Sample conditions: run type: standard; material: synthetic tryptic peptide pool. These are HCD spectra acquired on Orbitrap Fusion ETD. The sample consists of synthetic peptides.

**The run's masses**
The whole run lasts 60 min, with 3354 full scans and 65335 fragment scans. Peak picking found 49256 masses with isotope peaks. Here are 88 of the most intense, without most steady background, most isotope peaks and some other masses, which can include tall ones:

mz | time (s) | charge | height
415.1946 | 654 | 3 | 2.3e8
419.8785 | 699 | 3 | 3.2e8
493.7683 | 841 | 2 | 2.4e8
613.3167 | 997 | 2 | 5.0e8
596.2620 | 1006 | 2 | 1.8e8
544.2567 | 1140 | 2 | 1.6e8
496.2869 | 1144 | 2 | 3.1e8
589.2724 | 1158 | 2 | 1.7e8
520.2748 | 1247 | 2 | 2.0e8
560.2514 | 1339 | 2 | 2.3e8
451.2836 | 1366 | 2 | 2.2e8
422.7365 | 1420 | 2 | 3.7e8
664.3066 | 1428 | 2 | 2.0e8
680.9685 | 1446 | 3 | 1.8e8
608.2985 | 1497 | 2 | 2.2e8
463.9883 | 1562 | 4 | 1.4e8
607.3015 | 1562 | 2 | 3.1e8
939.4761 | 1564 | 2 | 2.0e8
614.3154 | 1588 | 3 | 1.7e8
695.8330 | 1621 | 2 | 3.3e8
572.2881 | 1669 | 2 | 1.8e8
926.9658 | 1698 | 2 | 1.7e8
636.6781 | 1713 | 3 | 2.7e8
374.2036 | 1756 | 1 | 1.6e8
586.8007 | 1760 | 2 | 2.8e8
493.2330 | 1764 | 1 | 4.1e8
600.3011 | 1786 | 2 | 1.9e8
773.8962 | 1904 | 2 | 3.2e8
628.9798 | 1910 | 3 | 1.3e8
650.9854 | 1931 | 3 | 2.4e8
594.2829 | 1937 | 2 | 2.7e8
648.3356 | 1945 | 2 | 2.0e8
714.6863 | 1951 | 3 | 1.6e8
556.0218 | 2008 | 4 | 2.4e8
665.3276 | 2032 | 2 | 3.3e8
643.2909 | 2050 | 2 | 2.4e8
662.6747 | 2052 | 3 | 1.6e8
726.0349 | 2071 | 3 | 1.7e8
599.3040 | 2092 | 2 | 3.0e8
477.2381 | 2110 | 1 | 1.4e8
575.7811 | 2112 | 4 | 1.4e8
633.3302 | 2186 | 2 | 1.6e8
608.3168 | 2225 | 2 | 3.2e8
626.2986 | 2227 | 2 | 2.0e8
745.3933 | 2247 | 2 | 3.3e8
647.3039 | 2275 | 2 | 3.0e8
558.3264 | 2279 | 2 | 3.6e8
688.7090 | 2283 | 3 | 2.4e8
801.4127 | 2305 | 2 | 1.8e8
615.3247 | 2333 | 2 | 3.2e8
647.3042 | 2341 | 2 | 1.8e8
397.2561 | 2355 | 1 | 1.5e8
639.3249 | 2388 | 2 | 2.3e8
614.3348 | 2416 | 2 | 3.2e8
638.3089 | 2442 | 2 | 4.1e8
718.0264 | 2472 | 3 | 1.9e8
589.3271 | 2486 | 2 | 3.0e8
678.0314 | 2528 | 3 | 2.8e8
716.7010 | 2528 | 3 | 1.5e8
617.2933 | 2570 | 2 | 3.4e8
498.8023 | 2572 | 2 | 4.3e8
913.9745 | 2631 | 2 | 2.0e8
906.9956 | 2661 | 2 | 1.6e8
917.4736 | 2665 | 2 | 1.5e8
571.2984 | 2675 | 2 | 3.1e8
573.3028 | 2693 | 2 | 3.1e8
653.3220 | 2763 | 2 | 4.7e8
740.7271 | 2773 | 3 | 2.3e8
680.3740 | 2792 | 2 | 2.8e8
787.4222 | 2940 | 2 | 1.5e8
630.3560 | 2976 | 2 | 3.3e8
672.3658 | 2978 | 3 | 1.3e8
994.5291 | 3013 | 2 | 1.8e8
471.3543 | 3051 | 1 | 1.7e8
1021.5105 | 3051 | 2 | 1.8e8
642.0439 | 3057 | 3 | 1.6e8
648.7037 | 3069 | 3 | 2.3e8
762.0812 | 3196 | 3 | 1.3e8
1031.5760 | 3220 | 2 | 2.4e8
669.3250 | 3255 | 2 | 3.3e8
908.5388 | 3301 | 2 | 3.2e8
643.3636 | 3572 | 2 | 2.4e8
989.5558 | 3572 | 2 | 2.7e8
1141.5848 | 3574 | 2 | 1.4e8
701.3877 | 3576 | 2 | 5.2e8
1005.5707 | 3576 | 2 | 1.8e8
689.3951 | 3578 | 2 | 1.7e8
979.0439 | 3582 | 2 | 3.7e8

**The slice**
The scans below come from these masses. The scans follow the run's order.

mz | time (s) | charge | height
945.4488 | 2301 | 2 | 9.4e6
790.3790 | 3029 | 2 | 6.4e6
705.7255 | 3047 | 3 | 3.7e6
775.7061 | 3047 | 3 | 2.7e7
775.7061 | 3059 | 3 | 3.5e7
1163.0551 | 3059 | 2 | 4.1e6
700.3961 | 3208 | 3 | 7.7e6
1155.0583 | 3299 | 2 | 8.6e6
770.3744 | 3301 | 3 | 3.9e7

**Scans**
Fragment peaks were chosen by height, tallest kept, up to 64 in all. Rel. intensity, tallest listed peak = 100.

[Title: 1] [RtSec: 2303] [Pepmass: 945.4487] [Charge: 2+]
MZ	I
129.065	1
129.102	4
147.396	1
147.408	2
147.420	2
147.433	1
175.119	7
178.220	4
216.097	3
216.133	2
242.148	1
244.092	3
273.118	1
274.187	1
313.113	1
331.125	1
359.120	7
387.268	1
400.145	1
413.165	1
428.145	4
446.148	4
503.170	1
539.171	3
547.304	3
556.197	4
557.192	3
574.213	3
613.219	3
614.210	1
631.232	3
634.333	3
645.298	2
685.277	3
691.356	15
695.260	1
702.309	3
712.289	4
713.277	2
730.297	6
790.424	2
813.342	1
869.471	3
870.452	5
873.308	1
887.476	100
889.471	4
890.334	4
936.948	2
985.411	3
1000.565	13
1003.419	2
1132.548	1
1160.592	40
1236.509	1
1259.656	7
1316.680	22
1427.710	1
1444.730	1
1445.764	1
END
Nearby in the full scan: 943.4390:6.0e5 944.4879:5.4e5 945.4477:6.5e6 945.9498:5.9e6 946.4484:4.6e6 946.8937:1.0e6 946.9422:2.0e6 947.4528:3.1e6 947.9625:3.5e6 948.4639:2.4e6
ID: AGDDSQGVC(+57.02)IPVGSC(+57.02)LVR
Assignment confidence: very strong
Peak identities: b2 = 129.07; y1 = 175.12; a3 = 216.10; b3 = 244.09; internal-SQG = 273.12; y2 = 274.19; a4 = 331.13; b4 = 359.12; y3 = 387.27; b5-H2O = 428.15; b5 = 446.15; y4 = 547.30; b6-H2O = 556.20; b6-NH3 = 557.19; b6 = 574.21; b7-H2O = 613.22; b7-NH3 = 614.21; b7 = 631.23; y5 = 634.33; y6 = 691.36; a8 = 702.31; b8-H2O = 712.29; b8-NH3 = 713.28; b8 = 730.30; y7 = 790.42; y8-H2O = 869.47; y8-NH3 = 870.45; b9-NH3 = 873.31; y8 = 887.48; b9 = 890.33; parent-NH3^2 = 936.95; b10-H2O = 985.41; y9 = 1000.57; b10 = 1003.42; y10 = 1160.59; y11 = 1259.66; y12 = 1316.68; y13-NH3 = 1427.71; y13 = 1444.73

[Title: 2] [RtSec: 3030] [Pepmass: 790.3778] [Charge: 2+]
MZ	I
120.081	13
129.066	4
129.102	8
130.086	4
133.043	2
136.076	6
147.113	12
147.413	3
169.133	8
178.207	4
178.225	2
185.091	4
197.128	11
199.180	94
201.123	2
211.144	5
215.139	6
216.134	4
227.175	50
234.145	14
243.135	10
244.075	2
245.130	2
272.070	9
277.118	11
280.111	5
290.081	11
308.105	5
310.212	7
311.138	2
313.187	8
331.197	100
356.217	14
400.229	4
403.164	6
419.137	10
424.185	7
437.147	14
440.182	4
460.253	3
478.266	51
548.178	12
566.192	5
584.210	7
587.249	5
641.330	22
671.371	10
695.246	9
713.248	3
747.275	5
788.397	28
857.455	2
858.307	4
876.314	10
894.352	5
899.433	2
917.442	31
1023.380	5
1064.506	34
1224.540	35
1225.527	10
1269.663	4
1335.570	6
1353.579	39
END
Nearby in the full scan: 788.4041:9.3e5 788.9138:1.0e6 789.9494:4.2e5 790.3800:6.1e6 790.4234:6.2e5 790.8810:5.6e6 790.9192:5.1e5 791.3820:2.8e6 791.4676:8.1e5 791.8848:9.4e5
ID: LLEC(+57.02)FEFYFPSK
Assignment confidence: very strong
Peak identities: immonium F = 120.08; y1-H2O = 129.10; y1-NH3 = 130.09; immonium C(cam) = 133.04; immonium Y = 136.08; y1 = 147.11; internal-PS = 185.09; a2 = 199.18; internal-LE-CO = 215.14; y2-H2O = 216.13; b2 = 227.18; y2 = 234.15; internal-LE = 243.14; internal-FP = 245.13; internal-EC(+57.02)-H2O = 272.07; internal-FE = 277.12; internal-C(+57.02)F-CO = 280.11; internal-EC(+57.02) = 290.08; internal-C(+57.02)F = 308.11; internal-FY = 311.14; y3-H2O = 313.19; y3 = 331.20; b3 = 356.22; internal-LEC(+57.02) = 403.16; internal-EC(+57.02)F-H2O = 419.14; internal-FEF = 424.19; internal-EC(+57.02)F = 437.15; internal-EFY = 440.18; y4-H2O = 460.25; y4 = 478.27; internal-EC(+57.02)FE = 566.19; internal-C(+57.02)FEF = 584.21; internal-FEFY = 587.25; y5 = 641.33; y6 = 788.40; y7-H2O = 899.43; y7 = 917.44; y8 = 1064.51; y9 = 1224.54; y9 13C = 1225.53; y10-H2O = 1335.57; y10 = 1353.58

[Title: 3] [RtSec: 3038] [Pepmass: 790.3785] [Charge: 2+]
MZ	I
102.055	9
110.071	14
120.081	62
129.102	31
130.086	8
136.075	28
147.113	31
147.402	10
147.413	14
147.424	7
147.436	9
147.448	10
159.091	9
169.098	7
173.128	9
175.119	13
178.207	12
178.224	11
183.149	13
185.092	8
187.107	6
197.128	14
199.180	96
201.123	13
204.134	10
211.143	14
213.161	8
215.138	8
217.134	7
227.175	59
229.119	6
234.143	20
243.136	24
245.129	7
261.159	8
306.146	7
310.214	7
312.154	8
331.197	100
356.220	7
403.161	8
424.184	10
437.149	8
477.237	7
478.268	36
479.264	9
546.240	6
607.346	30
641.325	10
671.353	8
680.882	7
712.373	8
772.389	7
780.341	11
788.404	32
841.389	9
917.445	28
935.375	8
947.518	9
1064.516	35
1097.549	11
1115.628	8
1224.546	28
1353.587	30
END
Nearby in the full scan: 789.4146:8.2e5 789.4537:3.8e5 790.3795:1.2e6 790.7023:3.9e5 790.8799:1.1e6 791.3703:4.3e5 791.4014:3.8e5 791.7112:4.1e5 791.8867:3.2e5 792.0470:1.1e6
Same precursor as scan 2 and at about the same time. Shared peaks include that scan's y3, y4, y5, y6, y7, y8, y9 and y10.
ID: LLEC(+57.02)FEFYFPSK
Assignment confidence: very strong
Peak identities: immonium E = 102.06; immonium F = 120.08; y1-H2O = 129.10; y1-NH3 = 130.09; immonium Y = 136.08; y1 = 147.11; internal-PS = 185.09; a2 = 199.18; internal-LE-CO = 215.14; internal-FP-CO = 217.13; b2 = 227.18; y2 = 234.14; internal-LE = 243.14; internal-FP = 245.13; y3 = 331.20; b3 = 356.22; internal-LEC(+57.02) = 403.16; internal-FEF = 424.18; internal-EC(+57.02)F = 437.15; y4 = 478.27; y4 13C = 479.26; y5 = 641.33; y6 = 788.40; y7 = 917.45; y8 = 1064.52; y9 = 1224.55; y10 = 1353.59

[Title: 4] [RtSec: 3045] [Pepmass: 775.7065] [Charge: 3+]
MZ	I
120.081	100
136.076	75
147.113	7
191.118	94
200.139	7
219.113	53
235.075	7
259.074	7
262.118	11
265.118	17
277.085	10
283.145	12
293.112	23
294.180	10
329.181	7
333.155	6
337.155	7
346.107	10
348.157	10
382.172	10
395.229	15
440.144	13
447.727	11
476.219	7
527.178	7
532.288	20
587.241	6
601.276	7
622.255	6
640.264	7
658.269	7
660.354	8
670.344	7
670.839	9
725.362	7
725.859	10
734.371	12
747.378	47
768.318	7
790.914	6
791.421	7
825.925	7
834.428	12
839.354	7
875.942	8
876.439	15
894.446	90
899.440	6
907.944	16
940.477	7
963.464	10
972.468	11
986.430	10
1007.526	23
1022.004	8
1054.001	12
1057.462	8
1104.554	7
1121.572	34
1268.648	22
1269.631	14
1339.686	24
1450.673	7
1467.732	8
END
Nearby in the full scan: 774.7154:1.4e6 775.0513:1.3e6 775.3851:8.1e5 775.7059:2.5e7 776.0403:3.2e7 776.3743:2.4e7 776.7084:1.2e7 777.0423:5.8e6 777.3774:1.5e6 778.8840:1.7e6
ID: AFYEM(+15.99)SLQAFNIFSQHTFK
Assignment confidence: very strong
Peak identities: immonium F = 120.08; immonium Y = 136.08; y1 = 147.11; a2 = 191.12; b2 = 219.11; internal-M(+15.99)S = 235.08; internal-EM(+15.99)-H2O = 259.07; internal-FN = 262.12; internal-YE-CO = 265.12; internal-EM(+15.99) = 277.09; internal-YE = 293.11; y2 = 294.18; internal-SLQ = 329.18; internal-AFN = 333.16; internal-M(+15.99)SL = 348.16; b3 = 382.17; y3 = 395.23; internal-YEM(+15.99) = 440.14; y7^2 = 447.73; internal-M(+15.99)SLQ = 476.22; internal-YEM(+15.99)S = 527.18; y4 = 532.29; y11^2 = 670.34; y11^2 13C = 670.84; y12-H2O^2 = 725.36; y12-NH3^2 = 725.86; y12^2 = 734.37; y6 = 747.38; y13^2 = 790.91; y13^2 13C = 791.42; y14-NH3^2 = 825.93; y14^2 = 834.43; y15-CH4SO^2 = 875.94; y7-H2O = 876.44; y7 = 894.45; y15-NH3^2 = 899.44; y15^2 = 907.94; y16-CH4SO^2 = 940.48; y16-H2O^2 = 963.46; y16^2 = 972.47; b8 = 986.43; y8 = 1007.53; y17-CH4SO^2 = 1022.00; y17^2 = 1054.00; b9 = 1057.46; y9-NH3 = 1104.55; y9 = 1121.57; y10 = 1268.65; y10 13C = 1269.63; y11 = 1339.69; y12 = 1467.73

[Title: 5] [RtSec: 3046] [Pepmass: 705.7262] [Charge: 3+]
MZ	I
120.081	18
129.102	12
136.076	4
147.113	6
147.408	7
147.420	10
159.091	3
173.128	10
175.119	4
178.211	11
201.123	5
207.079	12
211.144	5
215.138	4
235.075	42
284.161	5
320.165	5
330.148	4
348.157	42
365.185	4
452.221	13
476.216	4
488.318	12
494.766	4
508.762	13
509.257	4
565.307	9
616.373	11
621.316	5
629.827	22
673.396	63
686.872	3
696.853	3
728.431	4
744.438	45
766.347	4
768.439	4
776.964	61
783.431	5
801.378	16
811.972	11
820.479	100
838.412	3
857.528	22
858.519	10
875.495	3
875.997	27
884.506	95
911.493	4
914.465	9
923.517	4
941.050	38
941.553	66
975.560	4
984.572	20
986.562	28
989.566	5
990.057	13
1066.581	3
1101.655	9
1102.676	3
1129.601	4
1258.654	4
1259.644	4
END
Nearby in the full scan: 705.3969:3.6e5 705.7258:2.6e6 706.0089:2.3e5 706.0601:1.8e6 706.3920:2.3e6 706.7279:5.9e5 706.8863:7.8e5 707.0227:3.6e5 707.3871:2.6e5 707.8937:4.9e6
ID: M(+15.99)SLQSPSRLLELAGQSLLR
Assignment confidence: very strong
Peak identities: internal-SL-CO = 173.13; y1 = 175.12; internal-SL = 201.12; a2 = 207.08; b2 = 235.08; b3-CH4SO = 284.16; a3 = 320.17; b3-H2O = 330.15; b3 = 348.16; b8^2 = 452.22; b4 = 476.22; y4 = 488.32; b9^2 = 508.76; b9^2 13C = 509.26; b10^2 = 565.31; y5 = 616.37; b11-NH3^2 = 621.32; b11^2 = 629.83; y6 = 673.40; y13^2 = 728.43; y7 = 744.44; y14-NH3^2 = 768.44; y14^2 = 776.96; y15-NH3^2 = 811.97; y15^2 = 820.48; y8 = 857.53; y8 13C = 858.52; y16-H2O^2 = 875.50; y16-NH3^2 = 876.00; y16^2 = 884.51; y17^2 = 941.05; y17^2 13C = 941.55; y18-H2O^2 = 975.56; y18^2 = 984.57; y9 = 986.56; b10 = 1129.60; b11 = 1258.65; b11 13C = 1259.64

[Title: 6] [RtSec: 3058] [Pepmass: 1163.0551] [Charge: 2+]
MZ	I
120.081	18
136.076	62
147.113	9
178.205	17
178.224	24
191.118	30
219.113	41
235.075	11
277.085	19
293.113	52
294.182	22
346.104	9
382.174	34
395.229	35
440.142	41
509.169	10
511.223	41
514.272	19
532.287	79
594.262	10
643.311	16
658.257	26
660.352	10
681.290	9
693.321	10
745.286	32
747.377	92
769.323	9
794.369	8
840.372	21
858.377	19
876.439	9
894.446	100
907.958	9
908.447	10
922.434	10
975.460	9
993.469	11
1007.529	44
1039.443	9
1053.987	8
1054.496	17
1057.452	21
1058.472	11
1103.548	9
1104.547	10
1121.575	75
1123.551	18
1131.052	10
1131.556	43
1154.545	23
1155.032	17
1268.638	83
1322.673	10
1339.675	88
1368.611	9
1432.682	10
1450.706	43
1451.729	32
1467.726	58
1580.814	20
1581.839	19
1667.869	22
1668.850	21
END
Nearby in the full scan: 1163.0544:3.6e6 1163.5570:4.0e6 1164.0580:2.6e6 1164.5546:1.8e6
Same neutral mass as scan 4, at another charge and at about the same time. Recurring here: that scan's y7, y8, y9, y10, y11, y12, y15^2 and y17^2.
ID: AFYEM(+15.99)SLQAFNIFSQHTFK
Assignment confidence: very strong
Peak identities: immonium F = 120.08; immonium Y = 136.08; y1 = 147.11; a2 = 191.12; b2 = 219.11; internal-M(+15.99)S = 235.08; internal-EM(+15.99) = 277.09; internal-YE = 293.11; y2 = 294.18; b3 = 382.17; y3 = 395.23; internal-YEM(+15.99) = 440.14; b4 = 511.22; y4-H2O = 514.27; y4 = 532.29; b5-CH4SO = 594.26; y5-NH3 = 643.31; b5 = 658.26; y5 = 660.35; b6-CH4SO = 681.29; b6 = 745.29; y6 = 747.38; b7-CH4SO = 794.37; b7-H2O = 840.37; b7 = 858.38; y7-H2O = 876.44; y7 = 894.45; y15^2 = 907.96; y15^2 13C = 908.45; b8-CH4SO = 922.43; b9-CH4SO = 993.47; y8 = 1007.53; b9-H2O = 1039.44; y17^2 = 1053.99; y17^2 13C = 1054.50; b9 = 1057.45; b9 13C = 1058.47; y9-H2O = 1103.55; y9-NH3 = 1104.55; y9 = 1121.58; parent-CH4SO^2 = 1131.05; parent-NH3^2 = 1154.55; parent-NH3^2 13C = 1155.03; y10 = 1268.64; y11-NH3 = 1322.67; y11 = 1339.68; y12-NH3 = 1450.71; y12-NH3 13C = 1451.73; y12 = 1467.73; y13 = 1580.81; y13 13C = 1581.84; y14 = 1667.87; y14 13C = 1668.85

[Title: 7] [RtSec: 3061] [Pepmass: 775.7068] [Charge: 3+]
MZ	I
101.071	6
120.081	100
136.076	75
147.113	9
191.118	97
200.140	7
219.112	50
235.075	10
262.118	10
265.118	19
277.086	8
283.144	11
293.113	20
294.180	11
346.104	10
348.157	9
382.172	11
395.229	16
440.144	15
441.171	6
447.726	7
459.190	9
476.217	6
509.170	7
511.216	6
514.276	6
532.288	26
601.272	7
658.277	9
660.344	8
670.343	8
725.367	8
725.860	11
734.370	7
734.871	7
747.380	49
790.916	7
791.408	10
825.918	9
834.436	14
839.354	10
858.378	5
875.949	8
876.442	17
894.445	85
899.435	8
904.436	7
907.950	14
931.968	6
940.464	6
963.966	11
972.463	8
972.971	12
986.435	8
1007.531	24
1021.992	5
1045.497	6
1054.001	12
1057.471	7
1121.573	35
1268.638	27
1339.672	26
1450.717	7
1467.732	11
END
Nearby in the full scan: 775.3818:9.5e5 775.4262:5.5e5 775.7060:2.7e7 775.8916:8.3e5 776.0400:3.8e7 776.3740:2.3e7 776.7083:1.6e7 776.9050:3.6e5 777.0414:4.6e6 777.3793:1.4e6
The same precursor as scan 4 and at about the same time. Shared peaks include that scan's y11^2, y12, y12^2, y13^2, y14^2, y15^2, y16^2 and y17^2.
ID: AFYEM(+15.99)SLQAFNIFSQHTFK
Assignment confidence: very strong
Peak identities: immonium Q = 101.07; immonium F = 120.08; immonium Y = 136.08; y1 = 147.11; a2 = 191.12; b2 = 219.11; internal-M(+15.99)S = 235.08; internal-FN = 262.12; internal-YE-CO = 265.12; internal-EM(+15.99) = 277.09; internal-YE = 293.11; y2 = 294.18; internal-M(+15.99)SL = 348.16; b3 = 382.17; y3 = 395.23; internal-YEM(+15.99) = 440.14; y7^2 = 447.73; internal-M(+15.99)SLQ = 476.22; b4 = 511.22; y4-H2O = 514.28; y4 = 532.29; y5 = 660.34; y11^2 = 670.34; y12-H2O^2 = 725.37; y12-NH3^2 = 725.86; y12^2 = 734.37; y12^2 13C = 734.87; y6 = 747.38; y13^2 = 790.92; y13^2 13C = 791.41; y14-NH3^2 = 825.92; y14^2 = 834.44; b7 = 858.38; y15-CH4SO^2 = 875.95; y7-H2O = 876.44; y7 = 894.45; y15-NH3^2 = 899.44; y15^2 = 907.95; y16-CH4SO^2 = 940.46; y16-NH3^2 = 963.97; y16^2 = 972.46; y16^2 13C = 972.97; b8 = 986.44; y8 = 1007.53; y17-CH4SO^2 = 1021.99; y17-NH3^2 = 1045.50; y17^2 = 1054.00; b9 = 1057.47; y9 = 1121.57; y10 = 1268.64; y11 = 1339.67; y12-NH3 = 1450.72; y12 = 1467.73

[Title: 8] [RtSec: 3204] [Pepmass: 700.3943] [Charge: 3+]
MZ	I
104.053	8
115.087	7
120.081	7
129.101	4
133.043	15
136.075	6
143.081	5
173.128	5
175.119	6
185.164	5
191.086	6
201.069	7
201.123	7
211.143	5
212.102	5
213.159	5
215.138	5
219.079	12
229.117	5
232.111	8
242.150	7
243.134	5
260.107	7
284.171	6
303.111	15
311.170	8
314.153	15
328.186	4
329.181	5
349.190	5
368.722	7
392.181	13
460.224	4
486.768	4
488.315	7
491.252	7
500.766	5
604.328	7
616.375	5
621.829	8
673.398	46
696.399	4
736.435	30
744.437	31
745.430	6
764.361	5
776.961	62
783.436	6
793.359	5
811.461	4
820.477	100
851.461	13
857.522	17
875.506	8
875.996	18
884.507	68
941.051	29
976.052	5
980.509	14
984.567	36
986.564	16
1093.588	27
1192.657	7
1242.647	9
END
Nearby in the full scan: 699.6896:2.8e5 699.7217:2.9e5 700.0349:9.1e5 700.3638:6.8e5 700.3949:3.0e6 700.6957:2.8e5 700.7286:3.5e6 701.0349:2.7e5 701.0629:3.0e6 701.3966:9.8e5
Against scan 5, this peptide measures about 16.00 Da lighter. Shared peaks include scan 5's y7, y8, y9, y14^2, y15^2, y16^2, y17^2 and y18^2. Moved by the same mass, divided by the ion's charge: that scan's b2 to 219.08, b4 to 460.22, b9^2 to 500.77, b11 to 1242.65, b11^2 to 621.83.
ID: MSLQSPSRLLELAGQSLLR
Assignment confidence: very strong
Peak identities: immonium M = 104.05; internal-SL-CO = 173.13; y1 = 175.12; a2 = 191.09; b2-H2O = 201.07; internal-SL = 201.12; internal-LE-CO = 215.14; b2 = 219.08; internal-LQ = 242.15; internal-LE = 243.13; internal-SLQ-H2O = 311.17; b3-H2O = 314.15; internal-SLQ = 329.18; b4 = 460.22; y4 = 488.32; b9^2 = 500.77; y5 = 616.38; b11^2 = 621.83; y6 = 673.40; internal-PSRLLE = 696.40; y7 = 744.44; y7 13C = 745.43; y14^2 = 776.96; y15^2 = 820.48; y8 = 857.52; y16-H2O^2 = 875.51; y16-NH3^2 = 876.00; y16^2 = 884.51; y17^2 = 941.05; y18-NH3^2 = 976.05; y18^2 = 984.57; y9 = 986.56; b11 = 1242.65

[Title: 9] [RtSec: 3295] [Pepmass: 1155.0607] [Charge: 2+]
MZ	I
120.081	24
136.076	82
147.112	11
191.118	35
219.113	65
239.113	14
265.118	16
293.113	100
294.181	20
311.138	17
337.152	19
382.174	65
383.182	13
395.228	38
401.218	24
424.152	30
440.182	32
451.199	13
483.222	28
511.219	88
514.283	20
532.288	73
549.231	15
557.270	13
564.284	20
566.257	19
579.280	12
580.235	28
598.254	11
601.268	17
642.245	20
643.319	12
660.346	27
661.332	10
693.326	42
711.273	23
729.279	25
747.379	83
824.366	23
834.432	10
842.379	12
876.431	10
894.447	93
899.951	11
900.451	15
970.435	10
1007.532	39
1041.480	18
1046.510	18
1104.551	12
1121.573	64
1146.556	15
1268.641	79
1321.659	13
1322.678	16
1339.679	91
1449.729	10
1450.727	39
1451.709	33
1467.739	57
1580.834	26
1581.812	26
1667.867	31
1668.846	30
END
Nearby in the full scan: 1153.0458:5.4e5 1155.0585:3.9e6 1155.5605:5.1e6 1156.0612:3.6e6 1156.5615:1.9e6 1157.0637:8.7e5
Relative to scan 6, this peptide measures about 15.99 Da lighter. The peaks in common include scan 6's y7, y8, y9, y10, y11, y12, y13 and y14. Shifted by that mass, divided by the ion's charge: that scan's b7 to 842.38, b9 to 1041.48, y15^2 to 899.95.
ID: AFYEMSLQAFNIFSQHTFK
Assignment confidence: very strong
Peak identities: immonium F = 120.08; immonium Y = 136.08; y1 = 147.11; a2 = 191.12; b2 = 219.11; internal-HT = 239.11; internal-YE-CO = 265.12; internal-YE = 293.11; y2 = 294.18; internal-FY = 311.14; b3 = 382.17; b3 13C = 383.18; y3 = 395.23; internal-YEM = 424.15; internal-FYE = 440.18; a4 = 483.22; b4 = 511.22; y4-H2O = 514.28; y4 = 532.29; y5-NH3 = 643.32; y5 = 660.35; y11-H2O^2 = 661.33; y6 = 747.38; b7-H2O = 824.37; y14^2 = 834.43; b7 = 842.38; y7-H2O = 876.43; y7 = 894.45; y15^2 = 899.95; y15^2 13C = 900.45; b8 = 970.44; y8 = 1007.53; b9 = 1041.48; y9-NH3 = 1104.55; y9 = 1121.57; y10 = 1268.64; y11-H2O = 1321.66; y11-H2O 13C = 1322.68; y11 = 1339.68; y12-H2O = 1449.73; y12 = 1467.74; y13 = 1580.83; y13 13C = 1581.81; y14 = 1667.87; y14 13C = 1668.85

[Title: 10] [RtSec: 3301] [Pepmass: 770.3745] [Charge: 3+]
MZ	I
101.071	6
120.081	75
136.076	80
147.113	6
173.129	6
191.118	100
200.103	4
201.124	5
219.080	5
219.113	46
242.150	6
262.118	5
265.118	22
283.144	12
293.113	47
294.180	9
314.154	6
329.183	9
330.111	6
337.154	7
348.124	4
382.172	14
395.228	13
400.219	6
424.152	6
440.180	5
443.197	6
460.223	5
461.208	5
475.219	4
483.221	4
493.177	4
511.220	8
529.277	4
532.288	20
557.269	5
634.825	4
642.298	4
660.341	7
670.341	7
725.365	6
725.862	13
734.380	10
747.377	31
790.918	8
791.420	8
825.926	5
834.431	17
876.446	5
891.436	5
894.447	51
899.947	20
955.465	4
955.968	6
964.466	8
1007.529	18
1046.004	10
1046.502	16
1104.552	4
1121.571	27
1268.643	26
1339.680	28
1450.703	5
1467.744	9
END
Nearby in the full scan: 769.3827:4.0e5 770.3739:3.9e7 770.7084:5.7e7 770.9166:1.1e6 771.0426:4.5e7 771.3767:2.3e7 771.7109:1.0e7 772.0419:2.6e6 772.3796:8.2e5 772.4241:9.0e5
Same neutral mass as scan 9, in a different charge state and at about the same time. Recurring here: that scan's y7, y8, y9, y10, y11, y12, y14^2 and y15^2.
ID: AFYEMSLQAFNIFSQHTFK
Assignment confidence: very strong
Peak identities: immonium Q = 101.07; immonium F = 120.08; immonium Y = 136.08; y1 = 147.11; internal-SL-CO = 173.13; a2 = 191.12; internal-QA = 200.10; internal-SL = 201.12; internal-MS = 219.08; b2 = 219.11; internal-LQ = 242.15; internal-FN = 262.12; internal-YE-CO = 265.12; internal-YE = 293.11; y2 = 294.18; internal-SLQ = 329.18; internal-EMS-H2O = 330.11; internal-EMS = 348.12; b3 = 382.17; y3 = 395.23; internal-SLQA = 400.22; internal-YEM = 424.15; internal-FYE = 440.18; internal-MSLQ = 460.22; internal-EMSL = 461.21; a4 = 483.22; b4 = 511.22; y4 = 532.29; y10^2 = 634.83; y5 = 660.34; y11^2 = 670.34; y12-H2O^2 = 725.37; y12-NH3^2 = 725.86; y12^2 = 734.38; y6 = 747.38; y13^2 = 790.92; y13^2 13C = 791.42; y14-NH3^2 = 825.93; y14^2 = 834.43; y15-NH3^2 = 891.44; y7 = 894.45; y15^2 = 899.95; y16-H2O^2 = 955.47; y16-NH3^2 = 955.97; y16^2 = 964.47; y8 = 1007.53; y17^2 = 1046.00; y17^2 13C = 1046.50; y9-NH3 = 1104.55; y9 = 1121.57; y10 = 1268.64; y11 = 1339.68; y12-NH3 = 1450.70; y12 = 1467.74

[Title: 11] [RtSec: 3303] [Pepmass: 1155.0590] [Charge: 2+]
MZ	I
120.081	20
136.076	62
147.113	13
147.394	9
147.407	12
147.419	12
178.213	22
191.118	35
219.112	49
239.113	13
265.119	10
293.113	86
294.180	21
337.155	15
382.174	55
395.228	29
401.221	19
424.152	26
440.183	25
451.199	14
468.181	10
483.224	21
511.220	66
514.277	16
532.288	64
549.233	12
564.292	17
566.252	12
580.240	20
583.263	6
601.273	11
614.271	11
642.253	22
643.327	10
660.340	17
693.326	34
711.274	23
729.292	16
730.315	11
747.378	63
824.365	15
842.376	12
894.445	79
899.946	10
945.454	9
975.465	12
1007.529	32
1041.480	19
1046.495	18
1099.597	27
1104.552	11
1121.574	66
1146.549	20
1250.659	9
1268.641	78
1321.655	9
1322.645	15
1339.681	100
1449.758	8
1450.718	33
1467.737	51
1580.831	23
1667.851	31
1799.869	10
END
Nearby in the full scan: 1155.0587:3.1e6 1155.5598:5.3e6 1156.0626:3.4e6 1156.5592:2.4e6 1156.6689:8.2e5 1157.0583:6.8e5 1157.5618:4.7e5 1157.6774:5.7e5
The same neutral mass as scan 10, in a different charge state and at about the same time. Shared peaks include that scan's y6, y7, y8, y9, y10, y11, y12 and y15^2.
ID: AFYEMSLQAFNIFSQHTFK
Assignment confidence: very strong
Peak identities: immonium F = 120.08; immonium Y = 136.08; y1 = 147.11; a2 = 191.12; b2 = 219.11; internal-HT = 239.11; internal-YE-CO = 265.12; internal-YE = 293.11; y2 = 294.18; b3 = 382.17; y3 = 395.23; internal-YEM = 424.15; internal-FYE = 440.18; a4 = 483.22; b4 = 511.22; y4-H2O = 514.28; y4 = 532.29; a5 = 614.27; b5 = 642.25; y5-NH3 = 643.33; y5 = 660.34; b6-H2O = 711.27; b6 = 729.29; y6 = 747.38; b7-H2O = 824.37; b7 = 842.38; y7 = 894.45; y15^2 = 899.95; y8 = 1007.53; b9 = 1041.48; y9-NH3 = 1104.55; y9 = 1121.57; parent-NH3^2 = 1146.55; y10 = 1268.64; y11-H2O = 1321.66; y11-NH3 = 1322.65; y11 = 1339.68; y12-NH3 = 1450.72; y12 = 1467.74; y13 = 1580.83; y14 = 1667.85

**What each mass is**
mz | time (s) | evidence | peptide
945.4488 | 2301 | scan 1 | AGDDSQGVC(+57.02)IPVGSC(+57.02)LVR
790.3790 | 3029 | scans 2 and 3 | LLEC(+57.02)FEFYFPSK
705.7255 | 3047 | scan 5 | M(+15.99)SLQSPSRLLELAGQSLLR
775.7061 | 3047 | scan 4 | AFYEM(+15.99)SLQAFNIFSQHTFK
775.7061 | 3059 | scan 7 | AFYEM(+15.99)SLQAFNIFSQHTFK
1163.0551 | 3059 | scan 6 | AFYEM(+15.99)SLQAFNIFSQHTFK
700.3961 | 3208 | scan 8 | MSLQSPSRLLELAGQSLLR
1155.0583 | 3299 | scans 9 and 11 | AFYEMSLQAFNIFSQHTFK
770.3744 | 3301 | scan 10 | AFYEMSLQAFNIFSQHTFK